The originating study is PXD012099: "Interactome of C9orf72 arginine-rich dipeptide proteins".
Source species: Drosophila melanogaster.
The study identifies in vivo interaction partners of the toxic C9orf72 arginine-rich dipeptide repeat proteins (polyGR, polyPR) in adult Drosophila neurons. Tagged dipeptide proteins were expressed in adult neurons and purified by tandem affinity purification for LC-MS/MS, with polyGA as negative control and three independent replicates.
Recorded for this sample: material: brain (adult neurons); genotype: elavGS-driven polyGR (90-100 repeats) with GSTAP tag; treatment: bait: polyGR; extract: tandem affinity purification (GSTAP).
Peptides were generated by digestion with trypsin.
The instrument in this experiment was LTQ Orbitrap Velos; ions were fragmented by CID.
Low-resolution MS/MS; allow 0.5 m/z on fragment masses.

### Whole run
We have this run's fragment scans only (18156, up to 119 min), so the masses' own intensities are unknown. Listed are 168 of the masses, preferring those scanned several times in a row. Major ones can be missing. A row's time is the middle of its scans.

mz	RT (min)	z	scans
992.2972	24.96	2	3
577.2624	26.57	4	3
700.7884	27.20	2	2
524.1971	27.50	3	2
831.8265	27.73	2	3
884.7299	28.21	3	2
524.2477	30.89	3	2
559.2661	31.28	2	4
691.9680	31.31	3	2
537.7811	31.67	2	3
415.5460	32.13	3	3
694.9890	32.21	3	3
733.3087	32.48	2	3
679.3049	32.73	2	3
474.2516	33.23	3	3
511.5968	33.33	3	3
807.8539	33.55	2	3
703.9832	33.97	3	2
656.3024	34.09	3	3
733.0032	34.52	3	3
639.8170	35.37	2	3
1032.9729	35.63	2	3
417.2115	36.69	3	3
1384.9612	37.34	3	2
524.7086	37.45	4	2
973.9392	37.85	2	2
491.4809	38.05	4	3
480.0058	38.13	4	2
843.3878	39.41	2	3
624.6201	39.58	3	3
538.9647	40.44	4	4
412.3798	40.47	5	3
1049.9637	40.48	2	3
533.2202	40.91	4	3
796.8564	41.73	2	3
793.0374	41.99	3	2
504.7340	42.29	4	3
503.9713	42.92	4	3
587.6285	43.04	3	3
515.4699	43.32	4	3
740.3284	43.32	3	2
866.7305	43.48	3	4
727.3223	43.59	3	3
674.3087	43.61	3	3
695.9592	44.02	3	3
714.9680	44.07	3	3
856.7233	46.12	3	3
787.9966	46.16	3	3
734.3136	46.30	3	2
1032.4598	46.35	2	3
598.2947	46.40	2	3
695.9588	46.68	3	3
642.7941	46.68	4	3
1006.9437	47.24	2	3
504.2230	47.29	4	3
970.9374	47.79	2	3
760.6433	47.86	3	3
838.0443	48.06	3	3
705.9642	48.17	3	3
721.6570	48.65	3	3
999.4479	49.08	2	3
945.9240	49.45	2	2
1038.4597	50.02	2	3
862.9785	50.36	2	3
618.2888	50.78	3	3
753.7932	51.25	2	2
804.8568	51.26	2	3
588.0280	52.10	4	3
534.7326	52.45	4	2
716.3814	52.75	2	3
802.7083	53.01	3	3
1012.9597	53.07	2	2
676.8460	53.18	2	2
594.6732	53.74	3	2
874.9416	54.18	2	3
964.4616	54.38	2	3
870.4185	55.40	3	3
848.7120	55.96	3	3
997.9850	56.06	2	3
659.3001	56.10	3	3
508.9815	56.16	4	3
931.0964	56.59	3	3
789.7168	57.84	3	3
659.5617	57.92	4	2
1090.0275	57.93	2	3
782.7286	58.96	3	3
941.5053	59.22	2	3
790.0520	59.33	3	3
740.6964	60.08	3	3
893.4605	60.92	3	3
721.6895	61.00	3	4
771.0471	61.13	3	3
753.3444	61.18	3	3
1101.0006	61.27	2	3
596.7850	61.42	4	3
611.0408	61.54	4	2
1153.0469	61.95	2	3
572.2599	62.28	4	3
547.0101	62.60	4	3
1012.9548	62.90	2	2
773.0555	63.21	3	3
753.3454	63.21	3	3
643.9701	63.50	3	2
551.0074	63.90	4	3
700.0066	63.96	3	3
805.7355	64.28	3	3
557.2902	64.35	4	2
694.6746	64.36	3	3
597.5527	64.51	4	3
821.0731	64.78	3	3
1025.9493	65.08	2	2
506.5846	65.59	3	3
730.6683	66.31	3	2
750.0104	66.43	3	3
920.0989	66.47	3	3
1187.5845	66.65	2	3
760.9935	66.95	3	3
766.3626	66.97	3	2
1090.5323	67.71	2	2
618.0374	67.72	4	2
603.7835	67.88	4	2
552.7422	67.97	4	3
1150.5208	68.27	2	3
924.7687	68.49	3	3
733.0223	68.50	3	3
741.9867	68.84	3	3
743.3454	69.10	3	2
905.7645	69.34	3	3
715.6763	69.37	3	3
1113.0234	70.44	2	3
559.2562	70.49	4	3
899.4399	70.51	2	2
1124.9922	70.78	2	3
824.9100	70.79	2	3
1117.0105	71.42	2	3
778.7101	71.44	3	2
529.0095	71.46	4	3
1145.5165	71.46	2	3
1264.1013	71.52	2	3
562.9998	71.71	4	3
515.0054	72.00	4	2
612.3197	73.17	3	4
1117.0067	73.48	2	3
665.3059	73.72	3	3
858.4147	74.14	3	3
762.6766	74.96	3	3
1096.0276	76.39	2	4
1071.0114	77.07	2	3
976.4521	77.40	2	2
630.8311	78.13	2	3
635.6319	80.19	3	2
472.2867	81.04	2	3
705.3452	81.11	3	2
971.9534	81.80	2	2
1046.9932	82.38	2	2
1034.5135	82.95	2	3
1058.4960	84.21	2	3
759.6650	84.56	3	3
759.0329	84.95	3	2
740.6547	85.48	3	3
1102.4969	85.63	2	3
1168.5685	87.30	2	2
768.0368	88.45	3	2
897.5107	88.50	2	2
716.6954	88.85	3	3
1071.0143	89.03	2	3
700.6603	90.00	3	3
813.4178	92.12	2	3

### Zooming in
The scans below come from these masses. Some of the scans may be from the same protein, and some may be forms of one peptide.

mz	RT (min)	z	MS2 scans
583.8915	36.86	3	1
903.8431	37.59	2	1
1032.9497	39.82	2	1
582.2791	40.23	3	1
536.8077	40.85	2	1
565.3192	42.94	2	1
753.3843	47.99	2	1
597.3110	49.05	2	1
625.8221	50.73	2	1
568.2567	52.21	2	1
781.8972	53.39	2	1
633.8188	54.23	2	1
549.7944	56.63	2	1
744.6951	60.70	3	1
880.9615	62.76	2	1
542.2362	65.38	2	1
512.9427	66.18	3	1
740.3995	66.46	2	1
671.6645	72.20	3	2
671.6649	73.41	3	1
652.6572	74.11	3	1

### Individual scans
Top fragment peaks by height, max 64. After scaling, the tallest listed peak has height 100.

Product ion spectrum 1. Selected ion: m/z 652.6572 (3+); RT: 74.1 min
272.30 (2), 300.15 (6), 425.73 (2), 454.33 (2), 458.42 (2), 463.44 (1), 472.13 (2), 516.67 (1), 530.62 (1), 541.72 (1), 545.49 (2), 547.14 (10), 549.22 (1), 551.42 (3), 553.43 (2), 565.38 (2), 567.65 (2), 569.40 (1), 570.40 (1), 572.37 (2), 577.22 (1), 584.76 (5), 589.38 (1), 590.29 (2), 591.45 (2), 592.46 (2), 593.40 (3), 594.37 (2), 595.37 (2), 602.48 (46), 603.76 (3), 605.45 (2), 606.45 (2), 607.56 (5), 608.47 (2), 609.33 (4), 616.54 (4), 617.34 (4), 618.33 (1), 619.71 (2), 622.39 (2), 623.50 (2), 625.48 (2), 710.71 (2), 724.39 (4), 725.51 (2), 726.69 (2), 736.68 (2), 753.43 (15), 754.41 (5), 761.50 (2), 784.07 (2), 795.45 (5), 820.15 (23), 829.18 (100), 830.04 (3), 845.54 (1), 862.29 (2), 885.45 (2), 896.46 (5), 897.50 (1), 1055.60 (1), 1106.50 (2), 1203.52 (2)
Best match: DAIPENLPPLTADFAEDK, probable
Source protein: Albumin (ALB, P02769, Bos taurus), a common contaminant
Assignments:
ion	m/z
y(5)+	609.33
y(6)+	724.39
y(7)+	795.45
y(8)+	896.46
y(11)++	602.48
y(15)++	829.18
b(3)+	300.15
b(7)+	753.43
y(11)-H2O++	593.40
y(15)-H2O++	820.15
y(6)+ isotope	725.51
b(7)+ isotope	754.41
y(8)+ isotope	897.50

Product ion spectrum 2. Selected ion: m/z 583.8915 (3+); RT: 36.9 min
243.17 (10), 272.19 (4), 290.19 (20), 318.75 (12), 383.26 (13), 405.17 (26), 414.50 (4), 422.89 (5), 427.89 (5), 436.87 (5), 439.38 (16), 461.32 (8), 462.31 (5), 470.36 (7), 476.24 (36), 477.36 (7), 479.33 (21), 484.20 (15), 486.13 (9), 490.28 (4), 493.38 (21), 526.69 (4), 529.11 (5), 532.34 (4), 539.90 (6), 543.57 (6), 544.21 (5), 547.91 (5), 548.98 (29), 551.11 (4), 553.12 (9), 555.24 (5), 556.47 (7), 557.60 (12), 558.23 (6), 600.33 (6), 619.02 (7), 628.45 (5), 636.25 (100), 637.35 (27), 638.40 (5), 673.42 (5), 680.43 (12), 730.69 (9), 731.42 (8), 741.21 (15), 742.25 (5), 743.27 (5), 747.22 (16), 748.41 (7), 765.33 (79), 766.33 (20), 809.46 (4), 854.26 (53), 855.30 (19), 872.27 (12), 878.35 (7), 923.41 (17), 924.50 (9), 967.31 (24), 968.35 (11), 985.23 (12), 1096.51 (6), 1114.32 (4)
Best match: EC[Carbamidomethyl]C[Carbamidomethyl]HGDLLEC[Carbamidomethyl]ADDR, confident
Source protein: Albumin (ALB, P02769, Bos taurus), a common contaminant
Assignments:
ion	m/z
y(2)+	290.19
y(3)+	405.17
y(4)+	476.24
y(5)+	636.25
y(5)++	318.75
y(6)+	765.33
y(6)++	383.26
y(7)+	878.35
b(7)+	872.27
b(7)++	436.87
b(8)++	493.38
b(9)+	1114.32
b(9)++	557.60
b(11)++	673.42
y(6)-H2O+	747.22
b(6)-H2O+	741.21
b(7)-H2O+	854.26
b(8)-H2O++	484.20
b(9)-H2O+	1096.51
b(9)-H2O++	548.98
b(12)++ or y(12)++	730.69
y(4)+ isotope	477.36
y(5)+ isotope	637.35
b(6)-H2O+ isotope	742.25
y(6)-H2O+ isotope	748.41
y(6)+ isotope	766.33
b(7)-H2O+ isotope	855.30

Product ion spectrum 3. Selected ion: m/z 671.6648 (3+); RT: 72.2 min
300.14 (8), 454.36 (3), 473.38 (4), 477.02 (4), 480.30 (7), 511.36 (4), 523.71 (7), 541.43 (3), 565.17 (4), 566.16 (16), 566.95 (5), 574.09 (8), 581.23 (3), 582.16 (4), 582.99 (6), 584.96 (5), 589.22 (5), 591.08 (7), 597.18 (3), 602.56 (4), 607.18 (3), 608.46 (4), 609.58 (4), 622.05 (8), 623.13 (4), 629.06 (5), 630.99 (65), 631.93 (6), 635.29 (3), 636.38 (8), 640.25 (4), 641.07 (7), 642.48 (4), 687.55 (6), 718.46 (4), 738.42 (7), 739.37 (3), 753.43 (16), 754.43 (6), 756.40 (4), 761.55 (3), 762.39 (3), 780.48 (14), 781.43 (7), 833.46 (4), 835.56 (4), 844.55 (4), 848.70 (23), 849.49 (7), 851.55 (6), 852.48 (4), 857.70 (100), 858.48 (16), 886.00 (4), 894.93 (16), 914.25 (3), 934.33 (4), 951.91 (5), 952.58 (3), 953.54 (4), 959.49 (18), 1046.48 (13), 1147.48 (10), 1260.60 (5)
Compared with scan 1, the neutral mass is about 57.02 Da heavier. The peaks in common include that scan's b(3)+ and b(7)+. Shifted by that mass, divided by the ion's charge: that scan's y(8)+ to 953.54, y(11)++ to 630.99, y(15)++ to 857.70.
Best match: DAIPENLPPLTAD[Carbamidomethyl]FAEDK, likely; DAIPENLPPLTADFAE[Carbamidomethyl]DK, unlikely; DAIPENLPPLTADFAED[Carbamidomethyl]K, unlikely
Positional isomers that this scan does not fully resolve.
Source protein: Albumin (ALB, P02769, Bos taurus), a common contaminant
Assignments (top candidate):
ion	m/z
y(8)+	953.54
y(11)+	1260.60
y(11)++	630.99
y(12)++	687.55
y(15)++	857.70
b(3)+	300.14
b(6)+	640.25
b(7)+	753.43
y(15)-H2O++	848.70
b(8)-NH3+	833.46
b(7)+ isotope	754.43

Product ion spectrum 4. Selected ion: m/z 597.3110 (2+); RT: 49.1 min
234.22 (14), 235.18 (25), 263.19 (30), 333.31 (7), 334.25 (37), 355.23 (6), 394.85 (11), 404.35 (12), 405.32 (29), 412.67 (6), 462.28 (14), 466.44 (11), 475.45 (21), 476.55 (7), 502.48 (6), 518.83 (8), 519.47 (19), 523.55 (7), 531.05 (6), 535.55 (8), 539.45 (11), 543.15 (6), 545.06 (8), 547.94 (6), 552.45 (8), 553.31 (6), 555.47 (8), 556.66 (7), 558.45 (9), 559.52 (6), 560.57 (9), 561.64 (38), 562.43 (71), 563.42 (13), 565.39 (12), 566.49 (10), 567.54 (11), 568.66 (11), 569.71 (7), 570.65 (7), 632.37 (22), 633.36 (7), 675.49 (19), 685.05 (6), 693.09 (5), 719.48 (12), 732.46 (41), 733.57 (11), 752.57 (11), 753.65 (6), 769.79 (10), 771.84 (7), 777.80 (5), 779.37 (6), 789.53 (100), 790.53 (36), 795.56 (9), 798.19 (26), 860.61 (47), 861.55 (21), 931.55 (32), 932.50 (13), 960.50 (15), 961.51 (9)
Best match: DFAAGGISAAVSK, confident
Source protein: ADP,ATP carrier protein (sesB, Q26365)
Assignments:
ion	m/z
y(2)+	234.22
y(3)+	333.31
y(4)+	404.35
y(5)+	475.45
y(6)+	562.43
y(7)+	675.49
y(8)+	732.46
y(9)+	789.53
y(10)+	860.61
y(11)+	931.55
y(11)++	466.44
b(2)+	263.19
b(3)+	334.25
b(4)+	405.32
b(5)+	462.28
b(7)+	632.37
b(8)+	719.48
b(11)+	960.50
a(2)+	235.18
y(5)+ isotope	476.55
y(6)+ isotope	563.42
b(7)+ isotope	633.36
y(8)+ isotope	733.57
y(11)+ isotope	932.50
b(11)+ isotope	961.51

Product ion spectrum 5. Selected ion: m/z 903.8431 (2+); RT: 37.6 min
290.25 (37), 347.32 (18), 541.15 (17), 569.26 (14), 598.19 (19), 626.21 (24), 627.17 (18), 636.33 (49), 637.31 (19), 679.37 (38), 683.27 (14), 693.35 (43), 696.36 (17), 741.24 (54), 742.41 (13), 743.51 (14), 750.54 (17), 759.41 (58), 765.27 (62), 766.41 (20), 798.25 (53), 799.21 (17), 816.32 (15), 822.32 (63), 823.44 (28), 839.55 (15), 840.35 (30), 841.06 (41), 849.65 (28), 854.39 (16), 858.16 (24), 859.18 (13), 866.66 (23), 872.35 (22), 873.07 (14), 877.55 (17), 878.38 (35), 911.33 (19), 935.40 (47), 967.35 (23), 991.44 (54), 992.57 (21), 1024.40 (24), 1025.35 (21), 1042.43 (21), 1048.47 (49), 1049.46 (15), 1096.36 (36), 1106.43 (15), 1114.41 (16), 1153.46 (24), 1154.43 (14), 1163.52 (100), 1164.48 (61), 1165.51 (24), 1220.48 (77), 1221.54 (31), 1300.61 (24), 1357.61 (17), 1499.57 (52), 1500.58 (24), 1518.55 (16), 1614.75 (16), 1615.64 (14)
Best match: no confident match

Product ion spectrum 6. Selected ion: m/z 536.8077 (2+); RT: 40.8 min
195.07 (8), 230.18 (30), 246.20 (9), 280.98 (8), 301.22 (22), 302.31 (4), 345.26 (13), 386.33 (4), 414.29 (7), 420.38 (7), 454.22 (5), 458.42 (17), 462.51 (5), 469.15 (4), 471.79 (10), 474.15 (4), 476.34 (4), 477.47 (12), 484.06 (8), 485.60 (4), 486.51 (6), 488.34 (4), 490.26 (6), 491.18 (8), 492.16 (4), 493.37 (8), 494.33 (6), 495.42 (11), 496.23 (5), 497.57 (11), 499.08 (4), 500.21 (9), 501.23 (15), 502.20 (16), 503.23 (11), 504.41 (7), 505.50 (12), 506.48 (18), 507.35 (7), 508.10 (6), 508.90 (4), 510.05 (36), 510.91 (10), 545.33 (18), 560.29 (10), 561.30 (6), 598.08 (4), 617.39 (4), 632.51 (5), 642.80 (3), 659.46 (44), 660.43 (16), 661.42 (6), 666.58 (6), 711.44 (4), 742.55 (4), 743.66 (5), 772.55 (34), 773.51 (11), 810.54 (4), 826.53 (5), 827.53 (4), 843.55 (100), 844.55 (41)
Best match: TQALNSLVAR, confident
Source protein: GM14617p (Mccc1, Q9V9T5)
Assignments:
ion	m/z
y(2)+	246.20
y(3)+	345.26
y(4)+	458.42
y(5)+	545.33
y(6)+	659.46
y(7)+	772.55
y(8)+	843.55
b(2)+	230.18
b(3)+	301.22
b(4)+	414.29
b(8)+	827.53
y(8)-NH3+	826.53
y(9)-H2O++	477.47
b(7)-NH3+	711.44
b(8)-NH3+	810.54
a(4)+	386.33
y(6)+ isotope	660.43
y(7)+ isotope	773.51
y(8)+ isotope	844.55

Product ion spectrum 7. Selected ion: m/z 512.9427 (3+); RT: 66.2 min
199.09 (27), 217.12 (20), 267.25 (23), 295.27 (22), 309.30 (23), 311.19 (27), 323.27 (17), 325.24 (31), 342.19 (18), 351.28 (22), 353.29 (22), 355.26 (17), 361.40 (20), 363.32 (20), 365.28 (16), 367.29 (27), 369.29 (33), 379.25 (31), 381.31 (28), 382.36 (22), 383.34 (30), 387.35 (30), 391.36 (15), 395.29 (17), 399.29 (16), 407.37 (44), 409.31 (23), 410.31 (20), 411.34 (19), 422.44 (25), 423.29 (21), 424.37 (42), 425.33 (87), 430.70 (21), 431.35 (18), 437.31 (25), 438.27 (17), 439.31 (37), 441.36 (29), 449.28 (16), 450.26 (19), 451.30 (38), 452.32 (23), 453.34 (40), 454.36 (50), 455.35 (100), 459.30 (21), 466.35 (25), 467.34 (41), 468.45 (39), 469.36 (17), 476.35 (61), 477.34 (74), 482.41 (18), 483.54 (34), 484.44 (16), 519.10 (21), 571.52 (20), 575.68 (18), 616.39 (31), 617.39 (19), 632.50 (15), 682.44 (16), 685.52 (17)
Best match: LGE[Carbamidomethyl]YGFQNALIVR, unlikely; [Carbamidomethyl]-LGEYGFQNALIVR, unlikely
Positional isomers that this scan does not fully resolve.
Source protein: Albumin (ALB, P02769, Bos taurus), a common contaminant, if the peptide is right
Assignments (top candidate):
ion	m/z
y(3)+	387.35
y(5)+	571.52
y(6)+	685.52
y(7)++	407.37
b(8)++	483.54
b(11)++	632.50
y(3)-H2O+	369.29

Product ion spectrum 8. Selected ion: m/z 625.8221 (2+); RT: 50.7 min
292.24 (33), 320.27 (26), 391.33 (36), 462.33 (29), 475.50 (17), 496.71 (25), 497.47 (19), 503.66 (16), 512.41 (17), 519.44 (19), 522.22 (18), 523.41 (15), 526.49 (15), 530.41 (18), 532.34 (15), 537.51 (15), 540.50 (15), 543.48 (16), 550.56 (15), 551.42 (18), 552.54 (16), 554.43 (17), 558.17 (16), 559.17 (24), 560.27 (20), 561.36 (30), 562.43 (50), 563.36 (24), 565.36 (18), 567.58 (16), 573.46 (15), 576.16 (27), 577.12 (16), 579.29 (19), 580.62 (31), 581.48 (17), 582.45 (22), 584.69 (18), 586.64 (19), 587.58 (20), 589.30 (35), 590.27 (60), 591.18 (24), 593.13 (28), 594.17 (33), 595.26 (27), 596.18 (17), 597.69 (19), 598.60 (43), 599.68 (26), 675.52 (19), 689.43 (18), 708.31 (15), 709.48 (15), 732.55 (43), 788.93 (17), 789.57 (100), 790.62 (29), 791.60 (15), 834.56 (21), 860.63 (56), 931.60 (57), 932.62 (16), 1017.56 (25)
Best match: [Carbamidomethyl]-DFAAGGISAAVSK, possible; D[Carbamidomethyl]FAAGGISAAVSK, unlikely
Positional isomers that this scan does not fully resolve.
Source protein: ADP,ATP carrier protein (sesB, Q26365), if the peptide is right
Assignments (top candidate):
ion	m/z
y(5)+	475.50
y(6)+	562.43
y(7)+	675.52
y(8)+	732.55
y(9)+	789.57
y(10)+	860.63
y(11)+	931.60
b(2)+	320.27
b(3)+	391.33
b(4)+	462.33
b(5)+	519.44
b(7)+	689.43
b(11)+	1017.56
a(2)+	292.24
y(6)+ isotope	563.36
y(9)+ isotope	790.62
y(11)+ isotope	932.62

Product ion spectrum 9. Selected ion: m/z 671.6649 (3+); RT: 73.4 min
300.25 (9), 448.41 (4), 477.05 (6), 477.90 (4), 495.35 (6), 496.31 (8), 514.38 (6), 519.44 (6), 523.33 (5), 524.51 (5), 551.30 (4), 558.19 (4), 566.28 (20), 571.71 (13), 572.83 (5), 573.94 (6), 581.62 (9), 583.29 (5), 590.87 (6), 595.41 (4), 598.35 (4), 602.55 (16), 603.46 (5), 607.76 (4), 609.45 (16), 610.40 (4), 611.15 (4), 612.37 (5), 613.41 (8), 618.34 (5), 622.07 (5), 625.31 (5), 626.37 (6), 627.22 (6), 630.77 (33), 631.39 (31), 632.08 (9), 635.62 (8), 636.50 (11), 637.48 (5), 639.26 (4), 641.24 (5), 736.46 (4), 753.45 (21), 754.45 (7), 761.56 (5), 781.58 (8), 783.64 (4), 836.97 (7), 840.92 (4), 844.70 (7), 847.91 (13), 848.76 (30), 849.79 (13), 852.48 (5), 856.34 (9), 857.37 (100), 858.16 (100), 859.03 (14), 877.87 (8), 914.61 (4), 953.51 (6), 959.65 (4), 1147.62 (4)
Best match: DAIPENLPPLTADFAED[Carbamidomethyl]K, unlikely; DAIPENLPPLTADFAE[Carbamidomethyl]DK, unlikely; DAIPENLPPLTAD[Carbamidomethyl]FAEDK, unlikely
Positional isomers that this scan does not fully resolve.
Source protein: Albumin (ALB, P02769, Bos taurus), a common contaminant, if the peptide is right
Assignments (top candidate):
ion	m/z
y(3)+	448.41
y(4)+	519.44
y(6)+	781.58
y(7)+	852.48
y(8)+	953.51
y(11)++	630.77
y(15)++	857.37
b(3)+	300.25
b(7)+	753.45
b(11)++	581.62
b(15)++	783.64
b(16)++	847.91
b(7)+ isotope	754.45

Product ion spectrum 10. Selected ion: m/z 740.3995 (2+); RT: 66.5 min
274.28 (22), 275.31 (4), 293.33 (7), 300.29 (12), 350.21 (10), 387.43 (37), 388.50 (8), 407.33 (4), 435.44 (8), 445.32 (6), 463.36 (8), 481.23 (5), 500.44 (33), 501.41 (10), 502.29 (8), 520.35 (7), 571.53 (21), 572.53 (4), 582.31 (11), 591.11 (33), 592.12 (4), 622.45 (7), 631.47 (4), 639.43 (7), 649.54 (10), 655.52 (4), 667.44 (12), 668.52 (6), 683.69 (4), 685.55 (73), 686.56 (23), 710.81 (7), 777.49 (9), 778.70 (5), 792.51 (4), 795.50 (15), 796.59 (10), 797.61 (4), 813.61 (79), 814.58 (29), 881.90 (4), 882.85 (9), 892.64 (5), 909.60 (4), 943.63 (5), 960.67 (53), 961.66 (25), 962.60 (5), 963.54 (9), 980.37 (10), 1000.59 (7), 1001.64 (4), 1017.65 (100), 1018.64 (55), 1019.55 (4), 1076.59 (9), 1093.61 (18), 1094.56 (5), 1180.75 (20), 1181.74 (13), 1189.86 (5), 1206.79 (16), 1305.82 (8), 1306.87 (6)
Best match: LGEYGFQNALIVR, confident
Source protein: Albumin (ALB, P02769, Bos taurus), a common contaminant
Assignments:
ion	m/z
y(2)+	274.28
y(3)+	387.43
y(4)+	500.44
y(5)+	571.53
y(6)+	685.55
y(7)+	813.61
y(7)++	407.33
y(8)+	960.67
y(9)+	1017.65
y(10)+	1180.75
y(10)++	591.11
y(11)++	655.52
b(3)+	300.29
b(4)+	463.36
b(5)+	520.35
b(6)+	667.44
b(7)+	795.50
b(8)+	909.60
b(10)+	1093.61
b(11)+	1206.79
b(12)+	1305.82
y(8)-NH3+	943.63
y(9)-NH3+	1000.59
b(4)-H2O+	445.32
b(7)-H2O+	777.49
b(8)-NH3+	892.64
b(9)-NH3+	963.54
b(10)-NH3+	1076.59
a(6)+	639.43
y(3)+ isotope	388.50
y(4)+ isotope	501.41
y(5)+ isotope	572.53
y(6)+ isotope	686.56
y(7)+ isotope	814.58
y(8)+ isotope	961.66
y(9)-NH3+ isotope	1001.64
y(9)+ isotope	1018.64
b(10)+ isotope	1094.56
y(10)+ isotope	1181.74
b(12)+ isotope	1306.87

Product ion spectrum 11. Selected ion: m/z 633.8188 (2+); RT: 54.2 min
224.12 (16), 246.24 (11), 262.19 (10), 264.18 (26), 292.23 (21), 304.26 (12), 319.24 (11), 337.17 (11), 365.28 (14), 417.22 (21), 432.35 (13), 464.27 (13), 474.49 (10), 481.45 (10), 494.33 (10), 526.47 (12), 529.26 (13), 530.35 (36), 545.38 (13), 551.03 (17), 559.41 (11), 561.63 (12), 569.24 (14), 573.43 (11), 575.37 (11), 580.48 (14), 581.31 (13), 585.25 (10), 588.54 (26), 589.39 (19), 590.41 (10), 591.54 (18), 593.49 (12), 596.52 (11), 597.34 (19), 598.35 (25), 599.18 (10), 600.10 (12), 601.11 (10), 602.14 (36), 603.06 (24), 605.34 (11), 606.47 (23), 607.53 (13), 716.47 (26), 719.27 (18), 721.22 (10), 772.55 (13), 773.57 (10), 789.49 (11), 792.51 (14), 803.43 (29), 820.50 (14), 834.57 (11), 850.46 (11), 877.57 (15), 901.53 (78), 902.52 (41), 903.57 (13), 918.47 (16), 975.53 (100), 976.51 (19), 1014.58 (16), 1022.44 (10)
Best match: [Carbamidomethyl]-SFGDSSVLLER, possible
Source protein: GM14617p (Mccc1, Q9V9T5), if the peptide is right
Assignments:
ion	m/z
y(2)+	304.26
y(3)+	417.22
y(4)+	530.35
y(6)+	716.47
y(7)+	803.43
y(8)+	918.47
y(9)+	975.53
b(2)+	292.23
b(4)+	464.27
b(8)+	850.46
b(7)-H2O+	719.27
a(2)+	264.18
y(9)+ isotope	976.51

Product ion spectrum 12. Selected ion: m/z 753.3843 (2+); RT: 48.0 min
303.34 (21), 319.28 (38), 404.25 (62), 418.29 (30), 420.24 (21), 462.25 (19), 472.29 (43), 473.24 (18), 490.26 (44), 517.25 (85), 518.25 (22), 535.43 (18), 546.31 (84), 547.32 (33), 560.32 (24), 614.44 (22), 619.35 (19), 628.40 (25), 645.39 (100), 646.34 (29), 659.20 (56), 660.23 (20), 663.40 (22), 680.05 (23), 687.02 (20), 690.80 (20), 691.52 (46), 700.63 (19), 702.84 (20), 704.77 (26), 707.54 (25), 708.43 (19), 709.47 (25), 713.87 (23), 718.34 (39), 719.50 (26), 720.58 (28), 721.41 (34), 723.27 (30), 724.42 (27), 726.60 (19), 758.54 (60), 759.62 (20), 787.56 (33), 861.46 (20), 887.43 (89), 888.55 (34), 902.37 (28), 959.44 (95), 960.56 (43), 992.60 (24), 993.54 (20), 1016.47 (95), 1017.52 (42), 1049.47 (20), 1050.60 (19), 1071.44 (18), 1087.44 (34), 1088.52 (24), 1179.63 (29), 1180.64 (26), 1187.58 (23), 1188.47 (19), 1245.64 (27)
Best match: FLSAQGDQLGAVGSR, confident
Source protein: GM14617p (Mccc1, Q9V9T5)
Assignments:
ion	m/z
y(3)+	319.28
y(4)+	418.29
y(6)+	546.31
y(7)+	659.20
y(8)+	787.56
y(9)+	902.37
y(10)+	959.44
y(11)+	1087.44
y(13)+	1245.64
y(14)++	680.05
b(12)+	1187.58
b(11)-NH3+	1071.44
y(7)+ isotope	660.23
b(12)+ isotope	1188.47

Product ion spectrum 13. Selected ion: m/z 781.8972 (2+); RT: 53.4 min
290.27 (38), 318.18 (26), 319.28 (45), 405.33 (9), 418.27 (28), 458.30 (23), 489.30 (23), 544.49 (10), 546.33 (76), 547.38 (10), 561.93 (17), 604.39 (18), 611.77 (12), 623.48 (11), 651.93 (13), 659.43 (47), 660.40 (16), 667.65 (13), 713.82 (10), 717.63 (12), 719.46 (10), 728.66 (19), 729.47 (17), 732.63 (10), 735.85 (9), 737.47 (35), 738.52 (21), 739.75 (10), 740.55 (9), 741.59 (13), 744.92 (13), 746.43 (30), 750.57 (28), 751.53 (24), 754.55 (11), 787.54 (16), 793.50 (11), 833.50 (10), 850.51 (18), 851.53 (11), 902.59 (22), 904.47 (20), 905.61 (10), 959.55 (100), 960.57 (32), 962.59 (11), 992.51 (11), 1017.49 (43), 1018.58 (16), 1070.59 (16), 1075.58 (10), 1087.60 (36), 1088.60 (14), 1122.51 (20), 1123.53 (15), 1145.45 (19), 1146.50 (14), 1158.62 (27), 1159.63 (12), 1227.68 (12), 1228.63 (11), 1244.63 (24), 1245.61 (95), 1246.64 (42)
Against scan 12, the neutral mass is about 57.03 Da heavier. The peaks in common include scan 12's y(4)+, y(6)+, y(7)+, y(8)+, y(9)+, y(10)+, y(11)+ and y(13)+. Moved by the same mass: that scan's b(12)+ to 1244.63.
Best match: [Carbamidomethyl]-FLSAQGDQLGAVGSR, likely
Source protein: GM14617p (Mccc1, Q9V9T5), if the peptide is right
Assignments:
ion	m/z
y(3)+	319.28
y(4)+	418.27
y(5)+	489.30
y(6)+	546.33
y(7)+	659.43
y(8)+	787.54
y(9)+	902.59
y(10)+	959.55
y(11)+	1087.60
y(11)++	544.49
y(12)+	1158.62
y(13)+	1245.61
y(13)++	623.48
b(2)+	318.18
b(3)+	405.33
b(5)+	604.39
b(8)+	904.47
b(9)+	1017.49
b(11)+	1145.45
b(12)+	1244.63
y(11)-NH3+	1070.59
b(4)-H2O+	458.30
a(2)+	290.27
b(12)-NH3+ or y(13)-H2O+	1227.68
y(6)+ isotope	547.38
y(7)+ isotope	660.40
b(8)+ isotope	905.61
y(10)+ isotope	960.57
b(9)+ isotope	1018.58
y(11)+ isotope	1088.60
b(11)+ isotope	1146.50
y(12)+ isotope	1159.63
y(13)+ isotope	1246.64

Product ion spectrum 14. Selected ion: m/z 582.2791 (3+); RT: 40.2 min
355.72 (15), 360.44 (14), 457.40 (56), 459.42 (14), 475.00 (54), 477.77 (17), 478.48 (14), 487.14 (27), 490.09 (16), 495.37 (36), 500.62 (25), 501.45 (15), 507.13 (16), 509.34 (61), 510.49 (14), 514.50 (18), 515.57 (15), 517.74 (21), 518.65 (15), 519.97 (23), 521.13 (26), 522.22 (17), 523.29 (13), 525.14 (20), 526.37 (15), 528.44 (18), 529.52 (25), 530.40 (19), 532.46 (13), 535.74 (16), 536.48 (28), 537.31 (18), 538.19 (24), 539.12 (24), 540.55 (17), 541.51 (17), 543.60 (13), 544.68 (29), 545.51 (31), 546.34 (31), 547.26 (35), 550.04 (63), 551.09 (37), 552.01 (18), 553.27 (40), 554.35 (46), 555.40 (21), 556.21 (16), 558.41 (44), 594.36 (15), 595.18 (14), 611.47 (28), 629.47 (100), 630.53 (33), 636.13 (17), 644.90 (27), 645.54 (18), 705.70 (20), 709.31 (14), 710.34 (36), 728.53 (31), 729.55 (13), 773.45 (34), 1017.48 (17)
Best match: N[Deamidated]GNKDQDPFVATPNAR, likely; NGN[Deamidated]KDQDPFVATPNAR, unlikely
Positional isomers that this scan does not fully resolve.
Source protein: GM14617p (Mccc1, Q9V9T5)
Assignments (top candidate):
ion	m/z
y(3)+	360.44
y(4)+	457.40
y(5)+	558.41
y(6)+	629.47
y(7)+	728.53
b(7)+	773.45
b(9)+	1017.48
b(9)++	509.34
b(11)++	594.36
b(12)++	644.90
y(6)-H2O+	611.47
b(10)-H2O++	550.04
y(9)++ or y(13)+++	487.14
y(6)+ isotope	630.53
y(7)+ isotope	729.55

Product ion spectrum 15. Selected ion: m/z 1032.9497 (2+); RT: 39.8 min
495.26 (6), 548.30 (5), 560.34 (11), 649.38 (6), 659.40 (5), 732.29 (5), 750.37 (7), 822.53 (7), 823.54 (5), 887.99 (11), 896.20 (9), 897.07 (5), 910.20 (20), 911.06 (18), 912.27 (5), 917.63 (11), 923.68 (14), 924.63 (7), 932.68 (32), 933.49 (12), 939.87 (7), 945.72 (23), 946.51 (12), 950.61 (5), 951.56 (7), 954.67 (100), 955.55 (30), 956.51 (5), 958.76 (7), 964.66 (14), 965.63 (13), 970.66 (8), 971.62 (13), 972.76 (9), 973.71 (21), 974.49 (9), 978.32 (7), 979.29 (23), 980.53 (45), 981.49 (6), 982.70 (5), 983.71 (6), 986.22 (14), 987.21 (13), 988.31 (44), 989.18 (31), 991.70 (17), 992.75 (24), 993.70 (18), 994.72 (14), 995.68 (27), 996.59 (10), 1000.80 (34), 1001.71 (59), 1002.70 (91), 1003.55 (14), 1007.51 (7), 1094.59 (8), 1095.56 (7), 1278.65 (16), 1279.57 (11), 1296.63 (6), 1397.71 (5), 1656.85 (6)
Best match: unidentified

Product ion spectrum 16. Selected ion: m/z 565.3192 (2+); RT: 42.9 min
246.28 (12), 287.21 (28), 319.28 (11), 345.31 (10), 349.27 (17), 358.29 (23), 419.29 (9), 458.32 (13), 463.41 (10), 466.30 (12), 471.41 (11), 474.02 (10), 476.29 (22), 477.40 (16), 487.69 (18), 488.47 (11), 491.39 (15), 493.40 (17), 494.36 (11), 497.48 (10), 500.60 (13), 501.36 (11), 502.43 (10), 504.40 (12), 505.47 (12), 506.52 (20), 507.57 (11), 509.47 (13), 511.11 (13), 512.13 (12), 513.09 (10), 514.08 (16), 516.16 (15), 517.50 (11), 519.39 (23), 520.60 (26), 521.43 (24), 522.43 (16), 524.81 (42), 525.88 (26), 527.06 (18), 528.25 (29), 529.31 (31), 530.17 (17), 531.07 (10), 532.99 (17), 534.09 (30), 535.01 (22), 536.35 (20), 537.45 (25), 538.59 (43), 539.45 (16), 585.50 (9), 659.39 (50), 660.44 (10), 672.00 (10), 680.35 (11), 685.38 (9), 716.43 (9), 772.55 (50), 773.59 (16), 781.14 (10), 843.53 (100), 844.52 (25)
Compared with scan 6, this peptide measures about 57.02 Da heavier. Recurring here: scan 6's y(2)+, y(3)+, y(4)+, y(6)+, y(7)+ and y(8)+. Shifted by that mass: scan 6's b(2)+ to 287.21, b(3)+ to 358.29, b(4)+ to 471.41.
Best match: [Carbamidomethyl]-TQALNSLVAR, likely
Source protein: GM14617p (Mccc1, Q9V9T5), if the peptide is right
Assignments:
ion	m/z
y(2)+	246.28
y(3)+	345.31
y(4)+	458.32
y(6)+	659.39
y(7)+	772.55
y(8)+	843.53
b(2)+	287.21
b(3)+	358.29
b(4)+	471.41
y(6)+ isotope	660.44
y(7)+ isotope	773.59
y(8)+ isotope	844.52

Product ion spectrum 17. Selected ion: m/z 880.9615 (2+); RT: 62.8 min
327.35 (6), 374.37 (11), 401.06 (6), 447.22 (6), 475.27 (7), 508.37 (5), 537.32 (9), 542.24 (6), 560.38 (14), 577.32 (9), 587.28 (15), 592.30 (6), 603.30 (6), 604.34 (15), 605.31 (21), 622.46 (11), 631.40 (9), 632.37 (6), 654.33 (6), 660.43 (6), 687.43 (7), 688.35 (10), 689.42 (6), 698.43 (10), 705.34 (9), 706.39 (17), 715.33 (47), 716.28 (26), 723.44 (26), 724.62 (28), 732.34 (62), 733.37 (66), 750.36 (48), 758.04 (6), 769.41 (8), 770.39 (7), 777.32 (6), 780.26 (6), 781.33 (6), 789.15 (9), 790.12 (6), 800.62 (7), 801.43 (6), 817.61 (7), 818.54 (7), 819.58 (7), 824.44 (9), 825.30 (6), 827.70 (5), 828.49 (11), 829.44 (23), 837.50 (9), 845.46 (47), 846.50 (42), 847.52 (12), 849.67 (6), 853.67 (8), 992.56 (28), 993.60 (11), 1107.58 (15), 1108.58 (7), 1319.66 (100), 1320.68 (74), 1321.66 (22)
Best match: IAEKPDDFLTALNSAR, confident
Source protein: GM14617p (Mccc1, Q9V9T5)
Assignments:
ion	m/z
y(4)+	447.22
y(5)+	560.38
y(6)+	631.40
y(7)+	732.34
y(8)+	845.46
y(9)+	992.56
y(10)+	1107.58
y(12)+	1319.66
y(12)++	660.43
y(13)++	724.62
y(14)++	789.15
y(15)++	824.44
b(6)+	654.33
b(7)+	769.41
y(5)-H2O+	542.24
y(8)-NH3+	828.49
y(9)+ isotope	993.60
y(10)+ isotope	1108.58
y(12)+ isotope	1320.68

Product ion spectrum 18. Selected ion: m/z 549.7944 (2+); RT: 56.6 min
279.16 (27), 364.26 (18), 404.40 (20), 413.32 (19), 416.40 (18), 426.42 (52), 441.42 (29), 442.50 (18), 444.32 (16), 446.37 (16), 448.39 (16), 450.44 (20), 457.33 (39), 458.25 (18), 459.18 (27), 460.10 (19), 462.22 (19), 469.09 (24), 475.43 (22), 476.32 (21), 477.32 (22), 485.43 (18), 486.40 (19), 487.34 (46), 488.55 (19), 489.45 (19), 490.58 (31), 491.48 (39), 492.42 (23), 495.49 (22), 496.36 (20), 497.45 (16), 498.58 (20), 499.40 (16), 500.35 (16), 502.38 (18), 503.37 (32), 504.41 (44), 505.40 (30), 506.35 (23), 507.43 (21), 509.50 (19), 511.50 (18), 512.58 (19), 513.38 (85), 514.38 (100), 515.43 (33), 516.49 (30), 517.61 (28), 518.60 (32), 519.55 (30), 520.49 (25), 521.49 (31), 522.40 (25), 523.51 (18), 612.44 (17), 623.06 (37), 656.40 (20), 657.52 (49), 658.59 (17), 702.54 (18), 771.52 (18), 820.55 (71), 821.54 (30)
Best match: YDYGLILNK, probable
Source protein: GH11711p (CG17093, Q9VKT1)
Assignments:
ion	m/z
y(4)+	487.34
y(6)+	657.52
y(7)+	820.55
b(2)+	279.16
b(5)+	612.44
y(6)+ isotope	658.59
y(7)+ isotope	821.54

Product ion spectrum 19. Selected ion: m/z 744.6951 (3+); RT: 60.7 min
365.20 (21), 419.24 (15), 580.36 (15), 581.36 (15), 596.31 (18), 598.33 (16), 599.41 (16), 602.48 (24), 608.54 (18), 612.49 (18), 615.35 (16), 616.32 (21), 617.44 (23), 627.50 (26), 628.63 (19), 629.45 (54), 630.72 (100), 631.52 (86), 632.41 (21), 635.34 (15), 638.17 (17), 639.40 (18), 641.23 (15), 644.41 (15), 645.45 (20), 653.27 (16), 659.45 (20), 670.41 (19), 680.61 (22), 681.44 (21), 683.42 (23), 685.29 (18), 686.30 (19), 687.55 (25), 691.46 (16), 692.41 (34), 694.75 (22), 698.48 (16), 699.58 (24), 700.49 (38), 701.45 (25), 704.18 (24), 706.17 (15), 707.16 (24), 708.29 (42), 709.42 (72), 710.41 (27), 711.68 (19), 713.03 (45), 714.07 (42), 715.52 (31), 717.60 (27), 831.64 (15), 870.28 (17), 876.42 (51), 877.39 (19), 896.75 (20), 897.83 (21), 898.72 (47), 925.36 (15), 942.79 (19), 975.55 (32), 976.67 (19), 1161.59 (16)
Best match: no confident match

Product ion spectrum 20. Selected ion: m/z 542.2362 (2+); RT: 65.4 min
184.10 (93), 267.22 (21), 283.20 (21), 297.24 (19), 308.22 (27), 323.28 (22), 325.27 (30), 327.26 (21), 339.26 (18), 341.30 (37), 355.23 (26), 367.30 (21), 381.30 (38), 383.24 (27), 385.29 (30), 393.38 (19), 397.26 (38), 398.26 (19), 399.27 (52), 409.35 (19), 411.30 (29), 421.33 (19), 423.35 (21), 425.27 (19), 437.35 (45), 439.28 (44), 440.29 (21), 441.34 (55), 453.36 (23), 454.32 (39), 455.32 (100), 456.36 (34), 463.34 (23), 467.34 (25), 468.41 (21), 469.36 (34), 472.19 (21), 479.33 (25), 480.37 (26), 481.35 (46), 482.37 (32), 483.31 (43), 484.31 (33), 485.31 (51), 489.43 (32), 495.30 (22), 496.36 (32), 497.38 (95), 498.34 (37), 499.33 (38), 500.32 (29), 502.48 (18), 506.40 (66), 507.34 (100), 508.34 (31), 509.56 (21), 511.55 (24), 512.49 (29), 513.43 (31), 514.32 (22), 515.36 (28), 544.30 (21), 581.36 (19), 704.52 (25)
Best match: no reliable match

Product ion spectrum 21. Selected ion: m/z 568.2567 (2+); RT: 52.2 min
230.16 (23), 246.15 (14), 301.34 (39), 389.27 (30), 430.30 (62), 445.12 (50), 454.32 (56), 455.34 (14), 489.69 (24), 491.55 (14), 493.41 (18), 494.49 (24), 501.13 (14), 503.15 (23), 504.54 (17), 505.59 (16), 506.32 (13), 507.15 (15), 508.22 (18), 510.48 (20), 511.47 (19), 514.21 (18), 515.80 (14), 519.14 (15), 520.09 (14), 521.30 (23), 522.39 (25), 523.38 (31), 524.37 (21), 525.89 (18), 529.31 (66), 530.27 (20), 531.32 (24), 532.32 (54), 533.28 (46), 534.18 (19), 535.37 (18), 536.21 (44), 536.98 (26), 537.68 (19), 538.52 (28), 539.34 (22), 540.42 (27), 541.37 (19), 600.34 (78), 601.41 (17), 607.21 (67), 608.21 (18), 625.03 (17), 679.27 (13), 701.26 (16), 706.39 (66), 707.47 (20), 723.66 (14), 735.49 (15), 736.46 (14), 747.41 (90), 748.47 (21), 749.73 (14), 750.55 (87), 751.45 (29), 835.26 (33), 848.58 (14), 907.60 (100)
Best match: [Formyl]-EAC[Carbamidomethyl]FAVEGPK, probable
Source protein: Albumin (ALB, P02769, Bos taurus), a common contaminant
Assignments:
ion	m/z
y(3)+	301.34
y(4)+	430.30
y(5)+	529.31
y(6)+	600.34
y(7)+	747.41
y(8)+	907.60
y(8)++	454.32
b(3)+	389.27
b(4)+	536.21
b(5)+	607.21
b(6)+	706.39
b(7)+	835.26
a(4)+	508.22
y(5)+ isotope	530.27
y(6)+ isotope	601.41
b(5)+ isotope	608.21
b(6)+ isotope	707.47
y(7)+ isotope	748.47

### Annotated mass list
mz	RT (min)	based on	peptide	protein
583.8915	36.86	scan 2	EC[Carbamidomethyl]C[Carbamidomethyl]HGDLLEC[Carbamidomethyl]ADDR	ALB of Bos taurus, a contaminant
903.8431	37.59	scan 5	no label	-
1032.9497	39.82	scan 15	no label	-
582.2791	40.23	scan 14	N[Deamidated]GNKDQDPFVATPNAR (site uncertain)	Mccc1
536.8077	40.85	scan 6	TQALNSLVAR	Mccc1
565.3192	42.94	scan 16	[Carbamidomethyl]-TQALNSLVAR (uncertain)	Mccc1, if the peptide is right
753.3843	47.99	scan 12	FLSAQGDQLGAVGSR	Mccc1
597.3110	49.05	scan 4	DFAAGGISAAVSK	sesB
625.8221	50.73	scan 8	[Carbamidomethyl]-DFAAGGISAAVSK (only a guess)	sesB, if the peptide is right
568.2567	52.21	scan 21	[Formyl]-EAC[Carbamidomethyl]FAVEGPK	ALB of Bos taurus, a contaminant
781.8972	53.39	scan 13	[Carbamidomethyl]-FLSAQGDQLGAVGSR (uncertain)	Mccc1, if the peptide is right
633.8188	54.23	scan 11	[Carbamidomethyl]-SFGDSSVLLER (uncertain)	Mccc1, if the peptide is right
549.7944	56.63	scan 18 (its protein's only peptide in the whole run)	YDYGLILNK	GH11711p (Q9VKT1) (rests on one peptide)
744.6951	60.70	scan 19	no label	-
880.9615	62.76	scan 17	IAEKPDDFLTALNSAR	Mccc1
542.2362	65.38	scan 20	no label	-
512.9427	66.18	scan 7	LGE[Carbamidomethyl]YGFQNALIVR (only a guess)	ALB of Bos taurus, a contaminant, if the peptide is right
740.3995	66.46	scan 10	LGEYGFQNALIVR	ALB of Bos taurus, a contaminant
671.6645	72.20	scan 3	DAIPENLPPLTAD[Carbamidomethyl]FAEDK (site uncertain)	ALB of Bos taurus, a contaminant
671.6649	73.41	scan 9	DAIPENLPPLTADFAED[Carbamidomethyl]K (only a guess)	ALB of Bos taurus, a contaminant, if the peptide is right
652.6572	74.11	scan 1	DAIPENLPPLTADFAEDK	ALB of Bos taurus, a contaminant

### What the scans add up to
- Scans 1, 2, 3, 10 and 21: 4 peptides of Albumin (ALB, P02769, Bos taurus), a common contaminant. These scans cover residues 267-280, 319-336, 421-433 and 588-597 of its 607 residues. Scans 7 and 9 may belong here too.
- Scans 6, 12, 14 and 17: 4 peptides of GM14617p (Mccc1, Q9V9T5). These scans cover residues 195-210, 424-433, 504-519 and 611-625 of its 698 residues. Scans 11, 13 and 16 may belong here too.